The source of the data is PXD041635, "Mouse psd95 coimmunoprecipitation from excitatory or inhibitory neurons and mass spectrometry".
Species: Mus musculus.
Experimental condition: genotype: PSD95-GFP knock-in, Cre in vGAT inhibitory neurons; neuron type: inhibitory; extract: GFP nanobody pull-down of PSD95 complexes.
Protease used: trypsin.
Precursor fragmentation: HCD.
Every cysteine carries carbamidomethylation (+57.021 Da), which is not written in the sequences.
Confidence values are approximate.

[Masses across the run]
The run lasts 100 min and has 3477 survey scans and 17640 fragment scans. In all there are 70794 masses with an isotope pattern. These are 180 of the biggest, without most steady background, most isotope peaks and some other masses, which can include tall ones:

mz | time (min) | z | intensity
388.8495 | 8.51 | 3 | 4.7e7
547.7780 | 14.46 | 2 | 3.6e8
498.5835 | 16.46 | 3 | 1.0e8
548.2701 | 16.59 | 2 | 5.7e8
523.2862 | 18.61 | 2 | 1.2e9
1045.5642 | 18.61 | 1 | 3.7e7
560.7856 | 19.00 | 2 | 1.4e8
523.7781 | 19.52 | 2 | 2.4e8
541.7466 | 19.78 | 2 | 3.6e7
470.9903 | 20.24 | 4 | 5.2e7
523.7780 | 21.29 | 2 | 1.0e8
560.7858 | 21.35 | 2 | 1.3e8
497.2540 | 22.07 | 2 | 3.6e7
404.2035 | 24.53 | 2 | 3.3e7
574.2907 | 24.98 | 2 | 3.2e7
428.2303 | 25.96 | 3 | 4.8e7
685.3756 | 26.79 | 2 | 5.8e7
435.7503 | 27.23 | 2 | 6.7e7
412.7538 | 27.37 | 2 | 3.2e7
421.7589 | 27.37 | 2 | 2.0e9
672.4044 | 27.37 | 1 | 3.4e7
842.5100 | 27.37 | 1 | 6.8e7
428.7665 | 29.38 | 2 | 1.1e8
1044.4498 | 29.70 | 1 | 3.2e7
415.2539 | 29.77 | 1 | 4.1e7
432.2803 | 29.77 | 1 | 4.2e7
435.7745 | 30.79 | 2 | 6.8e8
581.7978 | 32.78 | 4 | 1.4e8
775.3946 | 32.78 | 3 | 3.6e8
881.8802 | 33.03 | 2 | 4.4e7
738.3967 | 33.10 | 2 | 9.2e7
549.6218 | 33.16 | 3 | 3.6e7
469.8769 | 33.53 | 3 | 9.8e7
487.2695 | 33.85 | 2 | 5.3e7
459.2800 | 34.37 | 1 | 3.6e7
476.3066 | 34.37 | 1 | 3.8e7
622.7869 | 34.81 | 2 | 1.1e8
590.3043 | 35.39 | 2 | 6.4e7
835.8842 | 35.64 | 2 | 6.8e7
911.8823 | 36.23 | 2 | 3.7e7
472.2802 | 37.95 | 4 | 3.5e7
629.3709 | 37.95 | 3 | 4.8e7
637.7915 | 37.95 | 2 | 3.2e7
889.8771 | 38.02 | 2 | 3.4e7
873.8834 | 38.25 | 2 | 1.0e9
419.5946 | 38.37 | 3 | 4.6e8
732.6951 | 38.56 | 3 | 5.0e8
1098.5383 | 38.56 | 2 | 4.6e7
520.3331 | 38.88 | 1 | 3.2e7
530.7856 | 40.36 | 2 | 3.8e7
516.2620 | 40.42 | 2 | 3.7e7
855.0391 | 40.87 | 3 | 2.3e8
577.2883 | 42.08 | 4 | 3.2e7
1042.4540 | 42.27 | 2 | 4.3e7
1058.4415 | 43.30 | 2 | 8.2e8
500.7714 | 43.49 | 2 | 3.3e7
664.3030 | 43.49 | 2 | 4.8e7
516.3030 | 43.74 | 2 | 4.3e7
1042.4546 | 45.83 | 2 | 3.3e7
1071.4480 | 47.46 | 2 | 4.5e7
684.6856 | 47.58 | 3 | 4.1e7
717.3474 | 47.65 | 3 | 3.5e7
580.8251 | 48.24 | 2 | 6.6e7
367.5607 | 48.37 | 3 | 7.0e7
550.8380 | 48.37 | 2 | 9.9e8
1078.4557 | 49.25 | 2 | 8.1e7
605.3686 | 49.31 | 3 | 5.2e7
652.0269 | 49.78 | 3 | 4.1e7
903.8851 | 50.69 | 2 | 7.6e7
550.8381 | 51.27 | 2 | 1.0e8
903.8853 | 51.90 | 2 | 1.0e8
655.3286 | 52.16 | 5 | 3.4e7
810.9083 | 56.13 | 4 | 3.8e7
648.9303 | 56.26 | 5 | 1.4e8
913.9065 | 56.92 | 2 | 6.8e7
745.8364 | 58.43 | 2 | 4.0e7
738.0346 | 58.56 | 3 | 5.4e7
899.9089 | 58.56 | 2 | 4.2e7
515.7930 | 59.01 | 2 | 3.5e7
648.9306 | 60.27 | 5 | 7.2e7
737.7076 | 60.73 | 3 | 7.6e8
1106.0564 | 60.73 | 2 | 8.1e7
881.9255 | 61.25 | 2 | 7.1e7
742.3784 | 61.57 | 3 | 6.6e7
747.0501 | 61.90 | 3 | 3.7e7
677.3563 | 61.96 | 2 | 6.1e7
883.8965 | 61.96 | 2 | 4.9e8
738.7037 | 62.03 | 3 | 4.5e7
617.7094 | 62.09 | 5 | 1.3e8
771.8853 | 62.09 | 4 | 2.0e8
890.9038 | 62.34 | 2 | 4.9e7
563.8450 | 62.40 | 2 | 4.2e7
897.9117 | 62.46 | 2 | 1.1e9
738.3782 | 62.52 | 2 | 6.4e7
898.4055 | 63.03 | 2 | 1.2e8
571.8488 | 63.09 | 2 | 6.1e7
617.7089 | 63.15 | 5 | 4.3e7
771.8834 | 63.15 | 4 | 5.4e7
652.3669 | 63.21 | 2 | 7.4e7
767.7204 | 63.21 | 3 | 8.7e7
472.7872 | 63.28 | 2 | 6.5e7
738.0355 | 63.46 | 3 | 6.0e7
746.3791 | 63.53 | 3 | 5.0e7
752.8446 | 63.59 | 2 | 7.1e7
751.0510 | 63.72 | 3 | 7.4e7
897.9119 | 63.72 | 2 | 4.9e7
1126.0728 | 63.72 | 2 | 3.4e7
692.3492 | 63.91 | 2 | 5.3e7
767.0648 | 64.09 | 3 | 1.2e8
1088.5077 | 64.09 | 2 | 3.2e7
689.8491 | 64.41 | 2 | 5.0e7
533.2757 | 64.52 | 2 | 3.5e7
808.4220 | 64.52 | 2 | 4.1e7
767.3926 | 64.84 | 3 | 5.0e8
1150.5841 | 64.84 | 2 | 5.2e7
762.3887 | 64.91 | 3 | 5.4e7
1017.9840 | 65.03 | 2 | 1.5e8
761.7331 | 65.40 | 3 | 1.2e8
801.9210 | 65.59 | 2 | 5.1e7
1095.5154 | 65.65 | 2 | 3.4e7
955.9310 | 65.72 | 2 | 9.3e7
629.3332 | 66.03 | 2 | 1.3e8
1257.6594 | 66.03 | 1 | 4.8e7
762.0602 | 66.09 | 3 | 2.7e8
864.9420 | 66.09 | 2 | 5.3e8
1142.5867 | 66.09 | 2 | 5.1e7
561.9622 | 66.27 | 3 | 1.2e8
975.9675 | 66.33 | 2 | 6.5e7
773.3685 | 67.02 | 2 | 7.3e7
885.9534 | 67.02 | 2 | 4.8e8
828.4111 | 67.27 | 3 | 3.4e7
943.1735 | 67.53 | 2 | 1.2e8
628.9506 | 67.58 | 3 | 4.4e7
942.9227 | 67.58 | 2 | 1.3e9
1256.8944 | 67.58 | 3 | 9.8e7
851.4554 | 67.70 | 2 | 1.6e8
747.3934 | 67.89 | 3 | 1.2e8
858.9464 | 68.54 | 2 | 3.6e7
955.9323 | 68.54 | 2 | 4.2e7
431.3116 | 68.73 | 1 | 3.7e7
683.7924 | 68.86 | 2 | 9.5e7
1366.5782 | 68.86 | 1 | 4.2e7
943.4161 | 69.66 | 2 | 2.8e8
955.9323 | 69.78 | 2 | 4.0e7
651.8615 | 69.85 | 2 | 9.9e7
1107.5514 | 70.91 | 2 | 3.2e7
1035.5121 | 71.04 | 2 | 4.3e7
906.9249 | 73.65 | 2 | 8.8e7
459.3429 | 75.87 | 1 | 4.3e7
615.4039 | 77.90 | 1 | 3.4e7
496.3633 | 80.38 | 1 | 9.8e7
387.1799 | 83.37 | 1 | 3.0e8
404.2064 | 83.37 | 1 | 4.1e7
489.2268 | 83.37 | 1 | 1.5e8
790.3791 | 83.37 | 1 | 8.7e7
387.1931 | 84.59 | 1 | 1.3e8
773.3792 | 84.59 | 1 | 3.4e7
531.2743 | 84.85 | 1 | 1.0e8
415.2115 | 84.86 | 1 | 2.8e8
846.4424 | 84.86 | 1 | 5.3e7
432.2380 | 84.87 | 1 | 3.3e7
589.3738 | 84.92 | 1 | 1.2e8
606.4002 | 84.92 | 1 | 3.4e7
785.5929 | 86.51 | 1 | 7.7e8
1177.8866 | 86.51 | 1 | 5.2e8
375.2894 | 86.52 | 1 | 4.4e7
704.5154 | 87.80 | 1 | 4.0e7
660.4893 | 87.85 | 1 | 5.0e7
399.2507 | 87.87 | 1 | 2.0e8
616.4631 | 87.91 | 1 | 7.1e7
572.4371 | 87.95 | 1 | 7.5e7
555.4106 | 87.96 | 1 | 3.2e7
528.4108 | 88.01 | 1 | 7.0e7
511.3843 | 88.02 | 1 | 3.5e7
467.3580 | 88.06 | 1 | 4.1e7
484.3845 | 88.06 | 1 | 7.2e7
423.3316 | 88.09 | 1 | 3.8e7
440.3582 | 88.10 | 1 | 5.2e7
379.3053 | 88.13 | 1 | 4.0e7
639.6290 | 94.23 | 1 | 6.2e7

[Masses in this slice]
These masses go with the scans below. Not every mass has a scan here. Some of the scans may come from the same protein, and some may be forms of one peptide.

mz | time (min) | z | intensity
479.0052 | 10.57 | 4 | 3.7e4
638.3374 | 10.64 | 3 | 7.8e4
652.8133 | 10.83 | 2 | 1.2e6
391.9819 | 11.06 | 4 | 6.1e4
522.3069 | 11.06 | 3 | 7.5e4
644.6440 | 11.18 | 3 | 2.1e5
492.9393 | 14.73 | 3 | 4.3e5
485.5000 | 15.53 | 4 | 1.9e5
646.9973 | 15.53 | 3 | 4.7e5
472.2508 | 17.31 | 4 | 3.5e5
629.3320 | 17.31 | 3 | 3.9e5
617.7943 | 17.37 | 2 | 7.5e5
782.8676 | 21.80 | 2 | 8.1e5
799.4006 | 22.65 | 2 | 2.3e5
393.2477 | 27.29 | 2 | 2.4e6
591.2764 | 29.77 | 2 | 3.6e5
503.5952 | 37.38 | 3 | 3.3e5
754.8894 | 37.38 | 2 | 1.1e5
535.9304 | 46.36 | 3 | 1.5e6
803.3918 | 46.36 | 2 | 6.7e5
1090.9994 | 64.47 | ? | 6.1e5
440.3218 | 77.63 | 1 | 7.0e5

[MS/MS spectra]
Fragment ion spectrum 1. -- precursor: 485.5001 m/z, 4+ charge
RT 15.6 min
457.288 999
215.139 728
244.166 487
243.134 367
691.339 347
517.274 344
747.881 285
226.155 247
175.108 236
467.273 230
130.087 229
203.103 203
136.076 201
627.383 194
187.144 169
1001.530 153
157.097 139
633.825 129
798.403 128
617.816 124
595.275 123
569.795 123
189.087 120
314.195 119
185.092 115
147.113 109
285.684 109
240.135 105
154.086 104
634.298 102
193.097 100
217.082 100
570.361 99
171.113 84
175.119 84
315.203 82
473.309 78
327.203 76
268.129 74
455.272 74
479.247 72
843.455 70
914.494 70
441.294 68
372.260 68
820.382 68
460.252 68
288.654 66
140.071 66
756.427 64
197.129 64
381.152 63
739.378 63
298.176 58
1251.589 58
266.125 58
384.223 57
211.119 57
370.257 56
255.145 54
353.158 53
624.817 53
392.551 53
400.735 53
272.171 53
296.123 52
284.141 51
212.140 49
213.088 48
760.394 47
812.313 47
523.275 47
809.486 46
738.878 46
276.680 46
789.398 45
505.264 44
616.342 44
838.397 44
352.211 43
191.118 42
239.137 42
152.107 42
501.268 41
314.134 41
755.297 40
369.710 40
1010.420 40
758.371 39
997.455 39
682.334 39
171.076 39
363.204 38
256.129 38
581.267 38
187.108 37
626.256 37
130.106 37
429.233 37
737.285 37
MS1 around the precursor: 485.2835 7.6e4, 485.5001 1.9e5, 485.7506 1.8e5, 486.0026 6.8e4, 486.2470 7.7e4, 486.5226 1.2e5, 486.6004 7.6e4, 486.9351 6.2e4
ID: LETTLDGAHSASEGPTKPK
How sure: near certain, 99%
Fragment ions:
| m/z | ion |
|---|---|
| 130.087 | y1-17 |
| 147.113 | y1 |
| 215.139 | a2 |
| 226.155 | y2-18 |
| 243.134 | b2 |
| 244.166 | y2 |
| 256.129 | int GPT |
| 266.125 | int GAH |
| 276.680 | y5-18^2 |
| 285.684 | y5^2 |
| 314.195 | y6^2 |
| 327.203 | int PTK |
| 353.158 | int GAHS |
| 369.710 | y7-18^2 |
| 372.260 | y3 |
| 381.152 | int DGAH |
| 384.223 | int GPTK |
| 473.309 | y4 |
| 501.268 | y10^2 |
| 569.795 | y11^2 |
| 570.361 | y5 |
| 624.817 | y13-18^2 |
| 627.383 | y6 |
| 633.825 | y13^2 |
| 682.334 | y14-18^2 |
| 691.339 | y14^2 |
| 738.878 | y15-18^2 |
| 739.378 | y15-18^2 isotope |
| 747.881 | y15^2 |
| 756.427 | y7 |
| 789.398 | y16-18^2 |
| 798.403 | y16^2 |
| 843.455 | y8 |
| 914.494 | y9 |
| 1001.530 | y10 |

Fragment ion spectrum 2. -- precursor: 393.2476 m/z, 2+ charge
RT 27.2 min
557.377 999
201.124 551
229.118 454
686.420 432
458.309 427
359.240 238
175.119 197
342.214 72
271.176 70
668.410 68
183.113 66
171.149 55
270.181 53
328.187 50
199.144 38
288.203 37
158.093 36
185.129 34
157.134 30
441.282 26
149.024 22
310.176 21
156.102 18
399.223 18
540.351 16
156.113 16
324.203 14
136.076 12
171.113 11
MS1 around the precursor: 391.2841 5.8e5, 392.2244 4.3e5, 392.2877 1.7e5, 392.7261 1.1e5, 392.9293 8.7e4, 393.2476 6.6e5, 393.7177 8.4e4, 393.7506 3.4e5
ID: EVVVALR
How sure: toss-up, 55%
Other possibilities: VEVVALR [toss-up, 45%]
Fragment ions for the first candidate:
| m/z | ion |
|---|---|
| 157.134 | int AL-28 |
| 158.093 | y1-17 |
| 171.113 | int VA |
| 171.149 | int VV-28 |
| 175.119 | y1 |
| 185.129 | int AL |
| 199.144 | int VV |
| 201.124 | a2 |
| 229.118 | b2 |
| 270.181 | int VVA |
| 271.176 | y2-17 |
| 288.203 | y2 |
| 310.176 | b3-18 |
| 328.187 | b3 |
| 342.214 | y3-17 |
| 359.240 | y3 |
| 441.282 | y4-17 |
| 458.309 | y4 |
| 540.351 | y5-17 |
| 557.377 | y5 |

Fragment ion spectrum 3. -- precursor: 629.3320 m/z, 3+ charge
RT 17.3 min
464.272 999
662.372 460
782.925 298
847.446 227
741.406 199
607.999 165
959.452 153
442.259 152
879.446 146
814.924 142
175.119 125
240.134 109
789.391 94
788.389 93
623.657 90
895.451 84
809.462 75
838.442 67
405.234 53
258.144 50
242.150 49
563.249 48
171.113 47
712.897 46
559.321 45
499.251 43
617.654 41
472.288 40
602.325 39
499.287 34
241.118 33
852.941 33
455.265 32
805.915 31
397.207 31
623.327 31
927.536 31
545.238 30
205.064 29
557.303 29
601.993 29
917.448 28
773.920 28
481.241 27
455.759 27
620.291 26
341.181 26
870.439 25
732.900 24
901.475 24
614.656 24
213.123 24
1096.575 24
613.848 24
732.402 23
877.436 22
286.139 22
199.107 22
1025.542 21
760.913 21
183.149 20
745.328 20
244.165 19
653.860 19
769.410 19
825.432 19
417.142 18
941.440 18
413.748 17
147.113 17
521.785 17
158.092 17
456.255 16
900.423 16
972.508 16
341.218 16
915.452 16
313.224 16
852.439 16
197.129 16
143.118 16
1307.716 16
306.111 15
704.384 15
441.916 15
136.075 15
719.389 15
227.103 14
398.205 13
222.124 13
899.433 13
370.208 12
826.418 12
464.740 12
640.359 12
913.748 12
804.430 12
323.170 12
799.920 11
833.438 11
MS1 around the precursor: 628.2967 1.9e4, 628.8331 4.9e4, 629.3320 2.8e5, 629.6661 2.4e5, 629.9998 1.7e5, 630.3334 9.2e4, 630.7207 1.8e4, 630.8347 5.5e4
ID: KEM[+15.9949]GTPLADTPTRPVTR
How sure: near certain, 99%
Fragment ions:
| m/z | ion |
|---|---|
| 158.092 | y1-17 |
| 171.113 | int TP-28 |
| 175.119 | y1 |
| 197.129 | int PV |
| 199.107 | int TP |
| 205.064 | int M[+15.9949]G |
| 240.134 | b2-18 |
| 241.118 | b2-17 |
| 258.144 | b2 |
| 306.111 | int M[+15.9949]GT |
| 341.181 | b3-64 |
| 397.207 | int PLAD |
| 398.205 | b4-64 |
| 405.234 | y7-17^2 |
| 413.748 | y7^2 |
| 455.265 | y4-17 |
| 455.759 | y8-17^2 |
| 456.255 | int TPTR |
| 464.272 | y8^2 |
| 472.288 | y4 |
| 499.251 | b5-64 |
| 521.785 | y9^2 |
| 545.238 | b5-18 |
| 557.303 | y10^2 |
| 563.249 | b5 |
| 607.999 | precursor-64^3 |
| 613.848 | y11^2 |
| 623.327 | precursor-18^3 |
| 623.657 | precursor-17^3 |
| 653.860 | y12-17^2 |
| 662.372 | y12^2 |
| 704.384 | y13-17^2 |
| 712.897 | y13^2 |
| 732.402 | y14-18^2 |
| 732.900 | y14-17^2 |
| 741.406 | y14^2 |
| 782.925 | y15-64^2 |
| 805.915 | b15^2 |
| 809.462 | y7-17 |
| 814.924 | y15^2 |
| 826.418 | b8-18 |
| 847.446 | y16-64^2 |
| 870.439 | y16-18^2 |
| 879.446 | y16^2 |
| 895.451 | b9-64 |
| 927.536 | y8 |
| 941.440 | b9-18 |
| 959.452 | b9 |
| 1025.542 | y9-17 |
| 1096.575 | y10-17 |

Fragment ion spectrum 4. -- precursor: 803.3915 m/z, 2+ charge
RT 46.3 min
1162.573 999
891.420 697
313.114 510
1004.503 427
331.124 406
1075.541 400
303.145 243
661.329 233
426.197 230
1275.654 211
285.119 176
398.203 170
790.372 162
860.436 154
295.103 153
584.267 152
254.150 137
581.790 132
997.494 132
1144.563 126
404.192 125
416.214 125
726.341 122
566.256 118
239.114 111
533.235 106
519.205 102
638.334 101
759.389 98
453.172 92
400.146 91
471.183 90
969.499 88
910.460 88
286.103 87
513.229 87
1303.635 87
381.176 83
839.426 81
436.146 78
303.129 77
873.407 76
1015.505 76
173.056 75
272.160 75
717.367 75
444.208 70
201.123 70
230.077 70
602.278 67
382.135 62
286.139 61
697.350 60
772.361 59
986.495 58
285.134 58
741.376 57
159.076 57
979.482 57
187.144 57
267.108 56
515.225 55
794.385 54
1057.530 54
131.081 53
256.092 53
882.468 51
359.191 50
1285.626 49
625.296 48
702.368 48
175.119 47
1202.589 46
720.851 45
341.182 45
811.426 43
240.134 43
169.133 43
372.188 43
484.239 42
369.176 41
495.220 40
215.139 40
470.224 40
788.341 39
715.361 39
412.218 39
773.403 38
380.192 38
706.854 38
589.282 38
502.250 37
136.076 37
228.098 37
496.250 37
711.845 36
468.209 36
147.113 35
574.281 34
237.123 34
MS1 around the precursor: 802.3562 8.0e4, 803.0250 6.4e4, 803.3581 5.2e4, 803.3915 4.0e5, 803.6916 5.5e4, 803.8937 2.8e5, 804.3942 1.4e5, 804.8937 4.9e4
ID: GDGTISAITEKETHF
How sure: near certain, 99%
Fragment ions:
| m/z | ion |
|---|---|
| 131.081 | int GT-28 |
| 159.076 | int GT |
| 173.056 | b2 |
| 187.144 | int TI-28 |
| 201.123 | int IS |
| 215.139 | int TI |
| 230.077 | b3 |
| 239.114 | int TH |
| 254.150 | int GTI-18 |
| 272.160 | int GTI |
| 285.134 | y2-18 |
| 303.129 | a4 |
| 303.145 | y2 |
| 313.114 | b4-18 |
| 331.124 | b4 |
| 341.182 | int TEK-18 |
| 359.191 | int TEK |
| 404.192 | y3 |
| 416.214 | a5 |
| 426.197 | b5-18 |
| 444.208 | b5 |
| 496.250 | int KETH |
| 513.229 | b6-18 |
| 515.225 | y4-18 |
| 533.235 | y4 |
| 574.281 | a7 |
| 581.790 | y10^2 |
| 584.267 | b7-18 |
| 602.278 | b7 |
| 638.334 | y11^2 |
| 661.329 | y5 |
| 697.350 | b8-18 |
| 711.845 | b14-18^2 |
| 715.361 | b8 |
| 717.367 | y13^2 |
| 720.851 | b14^2 |
| 772.361 | y6-18 |
| 790.372 | y6 |
| 794.385 | precursor-18^2 |
| 873.407 | y7-18 |
| 891.420 | y7 |
| 986.495 | y8-18 |
| 1004.503 | y8 |
| 1057.530 | y9-18 |
| 1075.541 | y9 |
| 1144.563 | y10-18 |
| 1162.573 | y10 |
| 1202.589 | b12 |
| 1275.654 | y11 |
| 1285.626 | b13-18 |
| 1303.635 | b13 |

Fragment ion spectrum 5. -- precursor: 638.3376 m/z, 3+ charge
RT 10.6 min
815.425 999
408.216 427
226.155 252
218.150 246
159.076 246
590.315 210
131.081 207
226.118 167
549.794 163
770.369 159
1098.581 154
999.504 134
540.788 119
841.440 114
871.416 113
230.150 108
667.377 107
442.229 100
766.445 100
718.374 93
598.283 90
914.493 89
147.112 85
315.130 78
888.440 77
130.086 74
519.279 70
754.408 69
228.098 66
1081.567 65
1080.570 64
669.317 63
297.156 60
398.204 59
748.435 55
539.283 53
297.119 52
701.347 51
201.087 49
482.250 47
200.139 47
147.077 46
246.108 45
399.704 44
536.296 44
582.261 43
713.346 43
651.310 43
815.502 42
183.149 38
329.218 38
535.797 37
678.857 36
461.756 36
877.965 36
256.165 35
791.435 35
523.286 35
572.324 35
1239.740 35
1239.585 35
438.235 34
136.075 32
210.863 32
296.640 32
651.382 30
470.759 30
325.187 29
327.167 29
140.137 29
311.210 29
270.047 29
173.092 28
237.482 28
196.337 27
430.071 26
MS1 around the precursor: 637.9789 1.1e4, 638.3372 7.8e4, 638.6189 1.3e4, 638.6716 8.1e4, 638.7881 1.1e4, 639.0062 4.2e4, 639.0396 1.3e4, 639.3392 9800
ID: SASSPKPDTKVPQATAEAK
How sure: near certain, 99%
Fragment ions:
| m/z | ion |
|---|---|
| 130.086 | y1-17 |
| 131.081 | a2 |
| 147.112 | y1 |
| 159.076 | b2 |
| 173.092 | int AT |
| 200.139 | y2-18 |
| 201.087 | int AE |
| 218.150 | y2 |
| 226.118 | int PQ |
| 226.155 | int PK |
| 228.098 | b3-18 |
| 230.150 | int TK |
| 246.108 | b3 |
| 297.156 | int PQA |
| 311.210 | int TKV-18 |
| 315.130 | b4-18 |
| 325.187 | int VPQ |
| 329.218 | int TKV |
| 398.204 | int PQAT |
| 399.704 | y8-17^2 |
| 408.216 | y8^2 |
| 438.235 | int PKPD |
| 442.229 | int KPDT |
| 519.279 | y5 |
| 539.283 | int PKPDT |
| 540.788 | b11-18^2 |
| 549.794 | b11^2 |
| 572.324 | y11^2 |
| 590.315 | y6 |
| 598.283 | int PQATAE |
| 667.377 | int PKPDTK |
| 701.347 | y7-17 |
| 718.374 | y7 |
| 770.369 | b8 |
| 815.425 | y8 |
| 871.416 | b9 |
| 877.965 | y17^2 |
| 914.493 | y9 |
| 999.504 | b10 |
| 1080.570 | b11-18 |
| 1081.567 | b11-18 isotope |
| 1098.581 | b11 |

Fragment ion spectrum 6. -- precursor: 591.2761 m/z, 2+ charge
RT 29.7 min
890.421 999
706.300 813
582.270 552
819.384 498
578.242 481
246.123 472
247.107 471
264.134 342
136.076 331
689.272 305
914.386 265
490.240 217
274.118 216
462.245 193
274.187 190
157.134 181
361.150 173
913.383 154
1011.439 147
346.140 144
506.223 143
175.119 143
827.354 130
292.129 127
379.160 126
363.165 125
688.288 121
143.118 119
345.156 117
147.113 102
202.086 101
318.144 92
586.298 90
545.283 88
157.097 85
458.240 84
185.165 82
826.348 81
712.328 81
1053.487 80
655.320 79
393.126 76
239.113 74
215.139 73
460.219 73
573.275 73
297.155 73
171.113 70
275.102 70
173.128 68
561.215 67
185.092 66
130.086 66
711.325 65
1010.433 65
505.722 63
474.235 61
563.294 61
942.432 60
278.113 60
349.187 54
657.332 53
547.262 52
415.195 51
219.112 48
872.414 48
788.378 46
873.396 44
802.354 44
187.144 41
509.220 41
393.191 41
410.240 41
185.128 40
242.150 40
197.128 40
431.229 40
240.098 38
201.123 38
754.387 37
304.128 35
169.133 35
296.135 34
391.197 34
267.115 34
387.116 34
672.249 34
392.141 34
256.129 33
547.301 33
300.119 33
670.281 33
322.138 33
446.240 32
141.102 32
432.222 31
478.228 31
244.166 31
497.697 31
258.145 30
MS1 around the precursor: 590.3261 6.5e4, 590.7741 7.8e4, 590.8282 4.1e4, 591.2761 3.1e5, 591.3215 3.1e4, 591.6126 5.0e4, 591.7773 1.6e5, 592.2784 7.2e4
ID: unknown

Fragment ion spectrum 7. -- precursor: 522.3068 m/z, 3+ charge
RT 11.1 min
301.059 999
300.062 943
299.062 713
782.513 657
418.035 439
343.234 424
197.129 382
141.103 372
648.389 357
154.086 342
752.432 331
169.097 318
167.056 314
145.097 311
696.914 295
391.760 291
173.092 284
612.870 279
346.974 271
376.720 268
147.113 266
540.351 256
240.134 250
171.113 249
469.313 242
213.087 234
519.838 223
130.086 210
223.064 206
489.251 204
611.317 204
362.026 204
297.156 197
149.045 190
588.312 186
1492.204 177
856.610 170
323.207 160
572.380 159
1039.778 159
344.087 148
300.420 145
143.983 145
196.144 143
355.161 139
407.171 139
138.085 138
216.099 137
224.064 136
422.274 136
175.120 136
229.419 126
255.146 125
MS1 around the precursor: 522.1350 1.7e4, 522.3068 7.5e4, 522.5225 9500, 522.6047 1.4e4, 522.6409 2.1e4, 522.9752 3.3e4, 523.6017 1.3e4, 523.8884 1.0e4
ID: ATPAADGKAPLTKPVK
How sure: near certain, 99%
Fragment ions:
| m/z | ion |
|---|---|
| 130.086 | y1-17 |
| 145.097 | a2 |
| 147.113 | y1 |
| 173.092 | b2 |
| 240.134 | int PAA |
| 343.234 | y3 |
| 355.161 | int PAAD |
| 391.760 | y7^2 |
| 519.838 | y10^2 |
| 572.380 | y5 |
| 612.870 | y12^2 |
| 648.389 | y13^2 |
| 696.914 | y14^2 |
| 782.513 | y7 |

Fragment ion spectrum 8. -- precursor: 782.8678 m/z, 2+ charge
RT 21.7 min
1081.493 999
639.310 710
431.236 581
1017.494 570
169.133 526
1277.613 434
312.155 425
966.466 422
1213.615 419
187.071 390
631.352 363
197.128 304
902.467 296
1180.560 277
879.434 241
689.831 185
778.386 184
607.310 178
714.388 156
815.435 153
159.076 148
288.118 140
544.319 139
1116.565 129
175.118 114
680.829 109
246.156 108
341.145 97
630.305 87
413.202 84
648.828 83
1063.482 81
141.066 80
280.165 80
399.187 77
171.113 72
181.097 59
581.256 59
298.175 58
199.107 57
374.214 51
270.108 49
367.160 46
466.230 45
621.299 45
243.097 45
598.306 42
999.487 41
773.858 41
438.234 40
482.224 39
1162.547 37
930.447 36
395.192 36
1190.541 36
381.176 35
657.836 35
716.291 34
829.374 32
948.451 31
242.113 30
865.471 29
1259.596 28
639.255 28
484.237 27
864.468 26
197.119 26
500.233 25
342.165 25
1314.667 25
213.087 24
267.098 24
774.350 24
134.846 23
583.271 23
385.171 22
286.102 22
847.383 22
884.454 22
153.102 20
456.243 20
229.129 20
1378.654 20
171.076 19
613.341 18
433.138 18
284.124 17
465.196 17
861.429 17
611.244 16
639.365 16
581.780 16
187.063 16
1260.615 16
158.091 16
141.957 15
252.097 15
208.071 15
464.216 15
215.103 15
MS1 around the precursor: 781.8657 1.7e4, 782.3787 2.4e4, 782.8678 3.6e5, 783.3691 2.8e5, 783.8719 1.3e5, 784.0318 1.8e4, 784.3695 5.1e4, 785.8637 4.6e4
ID: unassigned

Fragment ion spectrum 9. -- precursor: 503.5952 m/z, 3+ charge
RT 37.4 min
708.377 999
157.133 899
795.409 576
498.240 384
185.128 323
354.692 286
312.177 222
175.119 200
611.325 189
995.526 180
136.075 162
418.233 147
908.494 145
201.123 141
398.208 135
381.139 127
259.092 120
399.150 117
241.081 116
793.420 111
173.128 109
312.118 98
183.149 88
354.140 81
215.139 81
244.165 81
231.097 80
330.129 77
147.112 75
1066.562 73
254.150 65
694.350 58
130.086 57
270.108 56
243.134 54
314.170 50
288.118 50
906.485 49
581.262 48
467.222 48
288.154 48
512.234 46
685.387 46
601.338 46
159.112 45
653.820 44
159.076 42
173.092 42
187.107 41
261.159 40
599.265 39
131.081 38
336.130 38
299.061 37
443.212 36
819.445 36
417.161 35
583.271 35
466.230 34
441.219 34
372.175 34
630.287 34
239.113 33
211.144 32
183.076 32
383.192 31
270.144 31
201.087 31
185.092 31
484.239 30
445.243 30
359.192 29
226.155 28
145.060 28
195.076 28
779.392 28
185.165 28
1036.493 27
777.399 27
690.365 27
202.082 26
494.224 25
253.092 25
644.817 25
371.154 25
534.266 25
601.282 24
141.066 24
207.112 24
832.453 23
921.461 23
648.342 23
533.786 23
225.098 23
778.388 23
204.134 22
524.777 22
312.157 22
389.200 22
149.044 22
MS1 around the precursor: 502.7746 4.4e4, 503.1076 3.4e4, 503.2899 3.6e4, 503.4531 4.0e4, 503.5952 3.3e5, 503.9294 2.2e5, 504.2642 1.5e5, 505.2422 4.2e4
ID: ALEEASLSPLGEHR
How sure: near certain, 99%
Fragment ions:
| m/z | ion |
|---|---|
| 131.081 | int AS-28 |
| 141.066 | int AS-18 |
| 157.133 | a2 |
| 159.076 | int AS |
| 173.092 | int EA-28 |
| 173.128 | int SL-28 |
| 175.119 | y1 |
| 183.076 | int EA-18 |
| 183.149 | int PL-28 |
| 185.092 | int SP |
| 185.128 | b2 |
| 201.087 | int EA |
| 201.123 | int SL |
| 211.144 | int PL |
| 215.139 | int LE-28 |
| 231.097 | int EE-28 |
| 241.081 | int EE-18 |
| 243.134 | int LE |
| 259.092 | int EE |
| 270.108 | int EAS-18 |
| 270.144 | int SLS-18 |
| 288.118 | int EAS |
| 288.154 | int SLS |
| 312.118 | int EEA-18 |
| 312.177 | y2 |
| 314.170 | b3 |
| 330.129 | int EEA |
| 354.692 | y6^2 |
| 359.192 | int ASLS |
| 372.175 | int LEE |
| 389.200 | y7-18^2 |
| 398.208 | y7^2 |
| 417.161 | int EEAS |
| 441.219 | y3 |
| 443.212 | b4 |
| 498.240 | y4 |
| 524.777 | y10-18^2 |
| 533.786 | y10^2 |
| 534.266 | int PLGEH |
| 583.271 | b6-18 |
| 601.282 | b6 |
| 611.325 | y5 |
| 653.820 | y12-18^2 |
| 690.365 | y6-18 |
| 708.377 | y6 |
| 777.399 | y7-18 |
| 778.388 | y7-17 |
| 795.409 | y7 |
| 908.494 | y8 |
| 995.526 | y9 |
| 1066.562 | y10 |

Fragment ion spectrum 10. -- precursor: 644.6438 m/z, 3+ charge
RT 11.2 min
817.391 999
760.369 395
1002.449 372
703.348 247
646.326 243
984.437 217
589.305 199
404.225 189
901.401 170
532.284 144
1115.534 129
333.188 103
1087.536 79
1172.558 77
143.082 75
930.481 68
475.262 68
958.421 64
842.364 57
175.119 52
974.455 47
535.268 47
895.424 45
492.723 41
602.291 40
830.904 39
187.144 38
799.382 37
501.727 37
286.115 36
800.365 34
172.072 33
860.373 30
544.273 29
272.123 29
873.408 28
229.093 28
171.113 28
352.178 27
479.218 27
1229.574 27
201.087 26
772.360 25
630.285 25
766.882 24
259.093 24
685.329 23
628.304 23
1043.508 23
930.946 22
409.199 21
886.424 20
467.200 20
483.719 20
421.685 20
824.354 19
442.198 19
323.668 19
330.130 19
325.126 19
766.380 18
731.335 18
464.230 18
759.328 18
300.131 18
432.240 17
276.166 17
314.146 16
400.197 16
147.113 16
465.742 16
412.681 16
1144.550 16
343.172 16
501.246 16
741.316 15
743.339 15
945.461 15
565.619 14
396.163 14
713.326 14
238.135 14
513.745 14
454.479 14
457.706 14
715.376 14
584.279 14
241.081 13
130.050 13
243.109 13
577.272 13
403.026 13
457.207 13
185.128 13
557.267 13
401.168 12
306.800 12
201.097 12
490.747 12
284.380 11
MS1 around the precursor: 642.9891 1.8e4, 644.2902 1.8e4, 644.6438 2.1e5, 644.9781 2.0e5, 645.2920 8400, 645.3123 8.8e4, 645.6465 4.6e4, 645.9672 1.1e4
ID: AAEEARGSETLGGGGGGAAGTR
How sure: near certain, 99%
Fragment ions:
| m/z | ion |
|---|---|
| 143.082 | b2 |
| 171.113 | int LG |
| 172.072 | int GGG |
| 175.119 | y1 |
| 201.087 | int AE |
| 229.093 | int GGGG |
| 238.135 | y5^2 |
| 241.081 | int EE-18 |
| 243.109 | int GGGA |
| 259.093 | int EE |
| 272.123 | b3 |
| 276.166 | y2 |
| 323.668 | y8^2 |
| 330.130 | int AEE |
| 333.188 | y3 |
| 352.178 | y9^2 |
| 400.197 | y11-18^2 |
| 401.168 | b4 |
| 404.225 | y4 |
| 409.199 | y11^2 |
| 442.198 | b9-18^2 |
| 465.742 | y12^2 |
| 475.262 | y5 |
| 492.723 | b10-18^2 |
| 501.727 | b10^2 |
| 532.284 | y6 |
| 589.305 | y7 |
| 628.304 | b6 |
| 646.326 | y8 |
| 685.329 | b7 |
| 703.348 | y9 |
| 743.339 | y10-17 |
| 760.369 | y10 |
| 766.380 | y18^2 |
| 766.882 | y18^2 isotope |
| 772.360 | b8 |
| 799.382 | y11-18 |
| 800.365 | b19^2 |
| 817.391 | y11 |
| 830.904 | y19^2 |
| 873.408 | a9 |
| 886.424 | y20-18^2 |
| 895.424 | y20^2 |
| 901.401 | b9 |
| 930.481 | y12 |
| 930.946 | y21^2 |
| 974.455 | a10 |
| 984.437 | b10-18 |
| 1002.449 | b10 |
| 1087.536 | a11 |
| 1115.534 | b11 |
| 1172.558 | b12 |
| 1229.574 | b13 |

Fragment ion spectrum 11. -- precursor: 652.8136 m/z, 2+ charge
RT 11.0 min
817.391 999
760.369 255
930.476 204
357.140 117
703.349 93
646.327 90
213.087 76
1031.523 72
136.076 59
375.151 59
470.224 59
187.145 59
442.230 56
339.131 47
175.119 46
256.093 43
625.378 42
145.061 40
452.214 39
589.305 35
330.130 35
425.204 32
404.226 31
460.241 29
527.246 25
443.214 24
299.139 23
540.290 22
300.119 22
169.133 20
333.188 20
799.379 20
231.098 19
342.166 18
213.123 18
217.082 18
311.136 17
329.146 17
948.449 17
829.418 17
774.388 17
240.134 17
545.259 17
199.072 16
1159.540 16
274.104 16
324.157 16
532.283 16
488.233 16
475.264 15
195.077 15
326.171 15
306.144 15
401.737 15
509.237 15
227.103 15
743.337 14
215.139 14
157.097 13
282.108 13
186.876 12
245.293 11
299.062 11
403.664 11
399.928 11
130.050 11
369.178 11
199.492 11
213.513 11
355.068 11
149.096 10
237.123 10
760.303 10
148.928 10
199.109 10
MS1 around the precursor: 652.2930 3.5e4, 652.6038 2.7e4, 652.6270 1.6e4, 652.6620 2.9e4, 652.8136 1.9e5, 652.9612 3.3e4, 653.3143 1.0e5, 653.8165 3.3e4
Relative to scan 10, the neutral mass is about 627.30 Da lighter. The peaks in common include scan 10's y5, y6, y7, y8, y9, y10, y11 and y12. Moved by the same mass: scan 10's b8 to 145.061 (b2 here), b9 to 274.104 (b3 here), b10 to 375.151 (b4 here), b11 to 488.233 (b5 here), b12 to 545.259 (b6 here).
ID: GSETLGGGGGGAAGTR
How sure: near certain, 99%
Fragment ions:
| m/z | ion |
|---|---|
| 145.061 | b2 |
| 175.119 | y1 |
| 187.145 | int TL-28 |
| 199.072 | int SE-18 |
| 213.087 | int ET-18 |
| 215.139 | int TL |
| 217.082 | int SE |
| 231.098 | int ET |
| 256.093 | b3-18 |
| 274.104 | b3 |
| 333.188 | y3 |
| 357.140 | b4-18 |
| 375.151 | b4 |
| 404.226 | y4 |
| 460.241 | a5 |
| 470.224 | b5-18 |
| 475.264 | y5 |
| 488.233 | b5 |
| 527.246 | b6-18 |
| 532.283 | y6 |
| 545.259 | b6 |
| 589.305 | y7 |
| 646.327 | y8 |
| 703.349 | y9 |
| 743.337 | y10-17 |
| 760.369 | y10 |
| 799.379 | y11-18 |
| 817.391 | y11 |
| 930.476 | y12 |
| 1031.523 | y13 |

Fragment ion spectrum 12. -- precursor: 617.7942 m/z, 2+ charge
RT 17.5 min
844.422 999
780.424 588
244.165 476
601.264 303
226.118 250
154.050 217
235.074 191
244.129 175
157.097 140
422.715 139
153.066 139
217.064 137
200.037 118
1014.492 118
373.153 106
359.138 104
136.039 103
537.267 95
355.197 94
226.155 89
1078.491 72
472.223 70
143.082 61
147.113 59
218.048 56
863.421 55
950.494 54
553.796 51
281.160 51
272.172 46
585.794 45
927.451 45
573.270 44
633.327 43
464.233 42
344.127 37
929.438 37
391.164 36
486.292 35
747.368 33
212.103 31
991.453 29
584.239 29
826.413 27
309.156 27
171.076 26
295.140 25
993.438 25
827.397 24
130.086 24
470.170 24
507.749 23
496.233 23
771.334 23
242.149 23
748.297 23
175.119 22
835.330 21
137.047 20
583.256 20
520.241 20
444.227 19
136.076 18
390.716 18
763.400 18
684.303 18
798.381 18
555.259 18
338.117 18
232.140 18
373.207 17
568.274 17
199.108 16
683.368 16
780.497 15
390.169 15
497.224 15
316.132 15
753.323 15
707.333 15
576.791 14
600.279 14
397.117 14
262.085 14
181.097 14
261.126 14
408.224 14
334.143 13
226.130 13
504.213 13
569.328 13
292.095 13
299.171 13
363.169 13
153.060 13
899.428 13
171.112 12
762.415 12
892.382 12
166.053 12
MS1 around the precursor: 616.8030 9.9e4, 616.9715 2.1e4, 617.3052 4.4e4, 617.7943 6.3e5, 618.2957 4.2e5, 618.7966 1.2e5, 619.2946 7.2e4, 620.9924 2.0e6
ID: GVSM[+15.9949]PNM[+15.9949]LEPK
How sure: near certain, 99%
Fragment ions:
| m/z | ion |
|---|---|
| 130.086 | y1-17 |
| 147.113 | y1 |
| 157.097 | b2 |
| 212.103 | int PN |
| 217.064 | int SM[+15.9949]-18 |
| 226.118 | b3-18 |
| 226.155 | y2-18 |
| 235.074 | int SM[+15.9949] |
| 244.129 | b3 |
| 244.165 | y2 |
| 261.126 | int M[+15.9949]L |
| 262.085 | int NM[+15.9949] |
| 316.132 | int VSM[+15.9949]-18 |
| 334.143 | int VSM[+15.9949] |
| 355.197 | y3-18 |
| 359.138 | int M[+15.9949]PN |
| 363.169 | a4 |
| 373.153 | b4-18 |
| 373.207 | y3 |
| 390.169 | int M[+15.9949]LE |
| 390.716 | y7-64^2 |
| 391.164 | b4 |
| 422.715 | y7^2 |
| 464.233 | y8-64^2 |
| 472.223 | int PNM[+15.9949]L |
| 486.292 | y4 |
| 496.233 | y8^2 |
| 504.213 | int NM[+15.9949]LE |
| 569.328 | y5-64 |
| 585.794 | precursor-64^2 |
| 601.264 | int PNM[+15.9949]LE |
| 633.327 | y5 |
| 683.368 | y6-64 |
| 747.368 | y6 |
| 780.424 | y7-64 |
| 798.381 | b8-64 |
| 826.413 | y7-18 |
| 827.397 | y7-17 |
| 844.422 | y7 |
| 991.453 | y8 |
| 1014.492 | y9-64 |
| 1078.491 | y9 |

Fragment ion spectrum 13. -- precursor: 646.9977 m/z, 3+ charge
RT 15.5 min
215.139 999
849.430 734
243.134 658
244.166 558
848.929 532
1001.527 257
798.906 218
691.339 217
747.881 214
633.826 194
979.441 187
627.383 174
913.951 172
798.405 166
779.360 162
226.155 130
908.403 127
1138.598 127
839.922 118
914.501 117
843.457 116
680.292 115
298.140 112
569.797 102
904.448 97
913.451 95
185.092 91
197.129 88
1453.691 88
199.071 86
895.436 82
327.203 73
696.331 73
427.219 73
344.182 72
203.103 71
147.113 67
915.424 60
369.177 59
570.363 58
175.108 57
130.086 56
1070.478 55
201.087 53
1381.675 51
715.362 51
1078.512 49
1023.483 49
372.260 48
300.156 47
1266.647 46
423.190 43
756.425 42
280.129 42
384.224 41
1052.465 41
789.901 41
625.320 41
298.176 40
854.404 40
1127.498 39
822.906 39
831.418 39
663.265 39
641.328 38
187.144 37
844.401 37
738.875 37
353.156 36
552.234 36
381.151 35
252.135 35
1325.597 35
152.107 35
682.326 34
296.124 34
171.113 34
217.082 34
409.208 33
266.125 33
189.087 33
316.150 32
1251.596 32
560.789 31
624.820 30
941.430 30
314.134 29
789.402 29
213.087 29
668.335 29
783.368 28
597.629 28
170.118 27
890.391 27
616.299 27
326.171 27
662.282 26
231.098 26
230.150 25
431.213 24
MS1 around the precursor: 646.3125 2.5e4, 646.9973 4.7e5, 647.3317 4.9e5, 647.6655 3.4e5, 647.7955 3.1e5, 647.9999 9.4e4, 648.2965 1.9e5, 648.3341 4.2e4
Same neutral mass as scan 1, in a different charge state and at about the same time. The peaks in common include scan 1's y8, y9, y10, y11^2, y13^2, y14^2, y15^2 and y16^2.
ID: LETTLDGAHSASEGPTKPK
How sure: near certain, 99%
Fragment ions:
| m/z | ion |
|---|---|
| 130.086 | y1-17 |
| 147.113 | y1 |
| 175.108 | int TT-28 |
| 185.092 | int TT-18 |
| 203.103 | int TT |
| 213.087 | int ET-18 |
| 215.139 | a2 |
| 226.155 | y2-18 |
| 230.150 | int TK |
| 231.098 | int ET |
| 243.134 | b2 |
| 244.166 | y2 |
| 266.125 | int GAH |
| 326.171 | b3-18 |
| 327.203 | int PTK |
| 344.182 | b3 |
| 353.156 | int GAHS |
| 372.260 | y3 |
| 381.151 | int DGAH |
| 384.224 | int GPTK |
| 427.219 | b4-18 |
| 431.213 | int TTLD |
| 560.789 | y11-18^2 |
| 569.797 | y11^2 |
| 570.363 | y5 |
| 624.820 | y13-18^2 |
| 625.320 | y13-18^2 isotope |
| 627.383 | y6 |
| 633.826 | y13^2 |
| 641.328 | precursor-17^3 |
| 691.339 | y14^2 |
| 738.875 | y15-18^2 |
| 747.881 | y15^2 |
| 756.425 | y7 |
| 789.402 | y16-18^2 |
| 789.901 | y16-18^2 isotope |
| 798.405 | y16^2 |
| 798.906 | y16^2 isotope |
| 839.922 | y17-18^2 |
| 843.457 | y8 |
| 848.929 | y17^2 |
| 849.430 | y17^2 isotope |
| 904.448 | y18-18^2 |
| 913.451 | y18^2 |
| 913.951 | y18^2 isotope |
| 914.501 | y9 |
| 1001.527 | y10 |
| 1078.512 | b11-18 |
| 1266.647 | y13 |
| 1381.675 | y14 |
Further peaks fit a co-eluting peptide: ESVAEVQEM[+15.9949]EK, charge 2, m/z 647.80; its peaks: b2 217.082, b3 316.150, y3 423.190, y4 552.234, y5 680.292, y6 779.360, y7 908.403, y8 979.441

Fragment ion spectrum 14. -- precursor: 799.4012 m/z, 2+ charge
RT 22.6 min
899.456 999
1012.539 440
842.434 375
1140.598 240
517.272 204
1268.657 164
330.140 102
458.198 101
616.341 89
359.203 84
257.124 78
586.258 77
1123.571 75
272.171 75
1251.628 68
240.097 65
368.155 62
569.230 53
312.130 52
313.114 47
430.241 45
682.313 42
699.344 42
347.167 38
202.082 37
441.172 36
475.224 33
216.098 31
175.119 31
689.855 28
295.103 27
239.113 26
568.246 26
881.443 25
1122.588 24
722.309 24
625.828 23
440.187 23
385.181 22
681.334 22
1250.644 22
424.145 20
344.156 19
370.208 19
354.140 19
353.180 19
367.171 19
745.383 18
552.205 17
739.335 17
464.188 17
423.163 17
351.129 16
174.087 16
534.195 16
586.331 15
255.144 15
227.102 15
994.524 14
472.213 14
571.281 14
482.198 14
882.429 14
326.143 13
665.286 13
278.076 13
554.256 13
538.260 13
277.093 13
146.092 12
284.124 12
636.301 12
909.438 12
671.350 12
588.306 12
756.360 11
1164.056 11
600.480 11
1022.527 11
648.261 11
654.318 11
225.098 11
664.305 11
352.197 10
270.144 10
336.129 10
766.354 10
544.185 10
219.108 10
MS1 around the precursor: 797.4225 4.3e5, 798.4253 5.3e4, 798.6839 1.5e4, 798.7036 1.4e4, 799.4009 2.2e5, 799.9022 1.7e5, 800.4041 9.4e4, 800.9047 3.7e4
ID: NSQQQLGPEVSASPR
How sure: near certain, 99%
Fragment ions:
| m/z | ion |
|---|---|
| 174.087 | a2 |
| 175.119 | y1 |
| 202.082 | b2 |
| 216.098 | int SQ |
| 227.102 | int PE |
| 255.144 | y2-17 |
| 257.124 | int QQ |
| 272.171 | y2 |
| 284.124 | int GPE |
| 312.130 | b3-18 |
| 313.114 | b3-17 |
| 326.143 | int SQQ-18 |
| 330.140 | b3 |
| 344.156 | int SQQ |
| 359.203 | y3 |
| 370.208 | int QQL |
| 385.181 | int QQQ |
| 430.241 | y4 |
| 440.187 | b4-18 |
| 441.172 | b4-17 |
| 458.198 | b4 |
| 472.213 | int SQQQ |
| 517.272 | y5 |
| 568.246 | b5-18 |
| 569.230 | b5-17 |
| 586.258 | b5 |
| 616.341 | y6 |
| 625.828 | y12-18^2 |
| 671.350 | a6 |
| 681.334 | b6-18 |
| 682.313 | b6-17 |
| 689.855 | y13-18^2 |
| 699.344 | b6 |
| 739.335 | b7-17 |
| 745.383 | y7 |
| 756.360 | b7 |
| 842.434 | y8 |
| 881.443 | y9-18 |
| 882.429 | y9-17 |
| 899.456 | y9 |
| 994.524 | y10-18 |
| 1012.539 | y10 |
| 1122.588 | y11-18 |
| 1123.571 | y11-17 |
| 1140.598 | y11 |
| 1250.644 | y12-18 |
| 1251.628 | y12-17 |
| 1268.657 | y12 |

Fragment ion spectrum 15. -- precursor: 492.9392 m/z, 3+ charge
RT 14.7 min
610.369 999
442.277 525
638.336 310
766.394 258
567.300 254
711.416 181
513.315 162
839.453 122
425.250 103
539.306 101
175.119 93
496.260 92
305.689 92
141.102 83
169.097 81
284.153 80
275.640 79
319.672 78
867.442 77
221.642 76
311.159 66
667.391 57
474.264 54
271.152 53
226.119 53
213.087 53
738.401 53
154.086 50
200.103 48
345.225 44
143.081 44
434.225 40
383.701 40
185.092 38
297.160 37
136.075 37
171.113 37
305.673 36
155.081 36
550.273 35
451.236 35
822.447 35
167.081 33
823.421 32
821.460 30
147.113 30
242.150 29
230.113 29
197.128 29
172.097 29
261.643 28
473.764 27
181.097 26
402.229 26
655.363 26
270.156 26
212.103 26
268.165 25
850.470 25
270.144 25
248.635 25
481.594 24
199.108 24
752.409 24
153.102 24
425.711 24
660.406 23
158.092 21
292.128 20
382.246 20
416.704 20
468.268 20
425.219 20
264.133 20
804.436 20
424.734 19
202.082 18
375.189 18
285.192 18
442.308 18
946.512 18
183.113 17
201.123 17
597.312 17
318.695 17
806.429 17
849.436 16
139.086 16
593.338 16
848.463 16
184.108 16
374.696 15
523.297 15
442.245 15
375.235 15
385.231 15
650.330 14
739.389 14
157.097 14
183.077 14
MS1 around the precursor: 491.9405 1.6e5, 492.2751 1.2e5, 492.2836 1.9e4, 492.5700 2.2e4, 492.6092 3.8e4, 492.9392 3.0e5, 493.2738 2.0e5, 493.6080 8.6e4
ID: GGRPQAAQTPAPGLR
How sure: near certain, 99%
Fragment ions:
| m/z | ion |
|---|---|
| 141.102 | int PA-28 |
| 143.081 | int AA |
| 155.081 | int PG |
| 158.092 | y1-17 |
| 169.097 | int PA |
| 171.113 | int GL |
| 175.119 | y1 |
| 181.097 | int TP-18 |
| 199.108 | int TP |
| 200.103 | int QA |
| 212.103 | int QT-18 |
| 221.642 | y4^2 |
| 226.119 | int PQ |
| 230.113 | int QT |
| 248.635 | b5^2 |
| 268.165 | int PGL |
| 270.144 | int TPA |
| 271.152 | b3 |
| 275.640 | b6-17^2 |
| 284.153 | b6^2 |
| 305.689 | y6^2 |
| 311.159 | b7-17^2 |
| 319.672 | b7^2 |
| 345.225 | y3 |
| 374.696 | b8-18^2 |
| 375.189 | b8-17^2 |
| 383.701 | b8^2 |
| 425.219 | b9-18^2 |
| 425.250 | y4-17 |
| 425.711 | b9-17^2 |
| 434.225 | b9^2 |
| 442.277 | y4 |
| 468.268 | a5 |
| 496.260 | b5 |
| 513.315 | y5 |
| 539.306 | a6 |
| 550.273 | b6-17 |
| 567.300 | b6 |
| 593.338 | y6-17 |
| 610.369 | y6 |
| 638.336 | b7 |
| 711.416 | y7 |
| 738.401 | a8 |
| 766.394 | b8 |
| 821.460 | y8-18 |
| 822.447 | y8-17 |
| 839.453 | a9 |
| 849.436 | b9-18 |
| 867.442 | b9 |

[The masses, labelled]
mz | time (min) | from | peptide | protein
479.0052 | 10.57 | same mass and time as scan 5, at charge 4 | SASSPKPDTKVPQATAEAK | Cend1
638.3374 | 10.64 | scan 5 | SASSPKPDTKVPQATAEAK | Cend1
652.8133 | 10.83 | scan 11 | GSETLGGGGGGAAGTR | Slc6a11
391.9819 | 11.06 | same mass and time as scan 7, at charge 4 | ATPAADGKAPLTKPVK | Cend1
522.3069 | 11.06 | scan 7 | ATPAADGKAPLTKPVK | Cend1
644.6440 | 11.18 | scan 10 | AAEEARGSETLGGGGGGAAGTR | Slc6a11
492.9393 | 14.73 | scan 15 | GGRPQAAQTPAPGLR | Frmpd3
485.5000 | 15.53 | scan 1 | LETTLDGAHSASEGPTKPK | Frmpd3
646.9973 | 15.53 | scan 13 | LETTLDGAHSASEGPTKPK | Frmpd3
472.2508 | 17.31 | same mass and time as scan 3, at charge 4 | KEM[+15.9949]GTPLADTPTRPVTR | Dpysl5
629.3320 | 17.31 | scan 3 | KEM[+15.9949]GTPLADTPTRPVTR | Dpysl5
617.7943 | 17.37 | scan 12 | GVSM[+15.9949]PNM[+15.9949]LEPK | Ablim1
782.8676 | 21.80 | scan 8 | no label | -
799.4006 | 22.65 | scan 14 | NSQQQLGPEVSASPR | Frmpd3
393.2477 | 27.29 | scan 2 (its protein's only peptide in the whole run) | EVVVALR (uncertain) | Or12e10, if the peptide is right (rests on one peptide)
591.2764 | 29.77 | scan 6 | no label | -
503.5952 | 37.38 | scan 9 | ALEEASLSPLGEHR | Cnksr2
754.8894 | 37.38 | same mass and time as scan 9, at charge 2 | ALEEASLSPLGEHR | Cnksr2
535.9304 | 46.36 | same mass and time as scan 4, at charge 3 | GDGTISAITEKETHF | Slc6a11
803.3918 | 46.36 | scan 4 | GDGTISAITEKETHF | Slc6a11
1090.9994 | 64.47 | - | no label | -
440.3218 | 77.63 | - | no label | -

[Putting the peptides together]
- Scans 1, 13, 14 and 15: 3 peptides of Frmpd3 (Frmpd3, A0A3G0YW97). These scans cover residues 1031-1045, 1200-1218 and 1317-1331 of its 1777 residues.
- Scans 4, 10 and 11: 3 peptides of Sodium- and chloride-dependent GABA transporter 3 (Slc6a11, P31650). These scans cover residues 14-35 and 613-627 of its 627 residues.
- Scans 5 and 7: 2 peptides of Cell cycle exit and neuronal differentiation protein 1 (Cend1, Q9JKC6). These scans cover residues 7-41 of its 149 residues.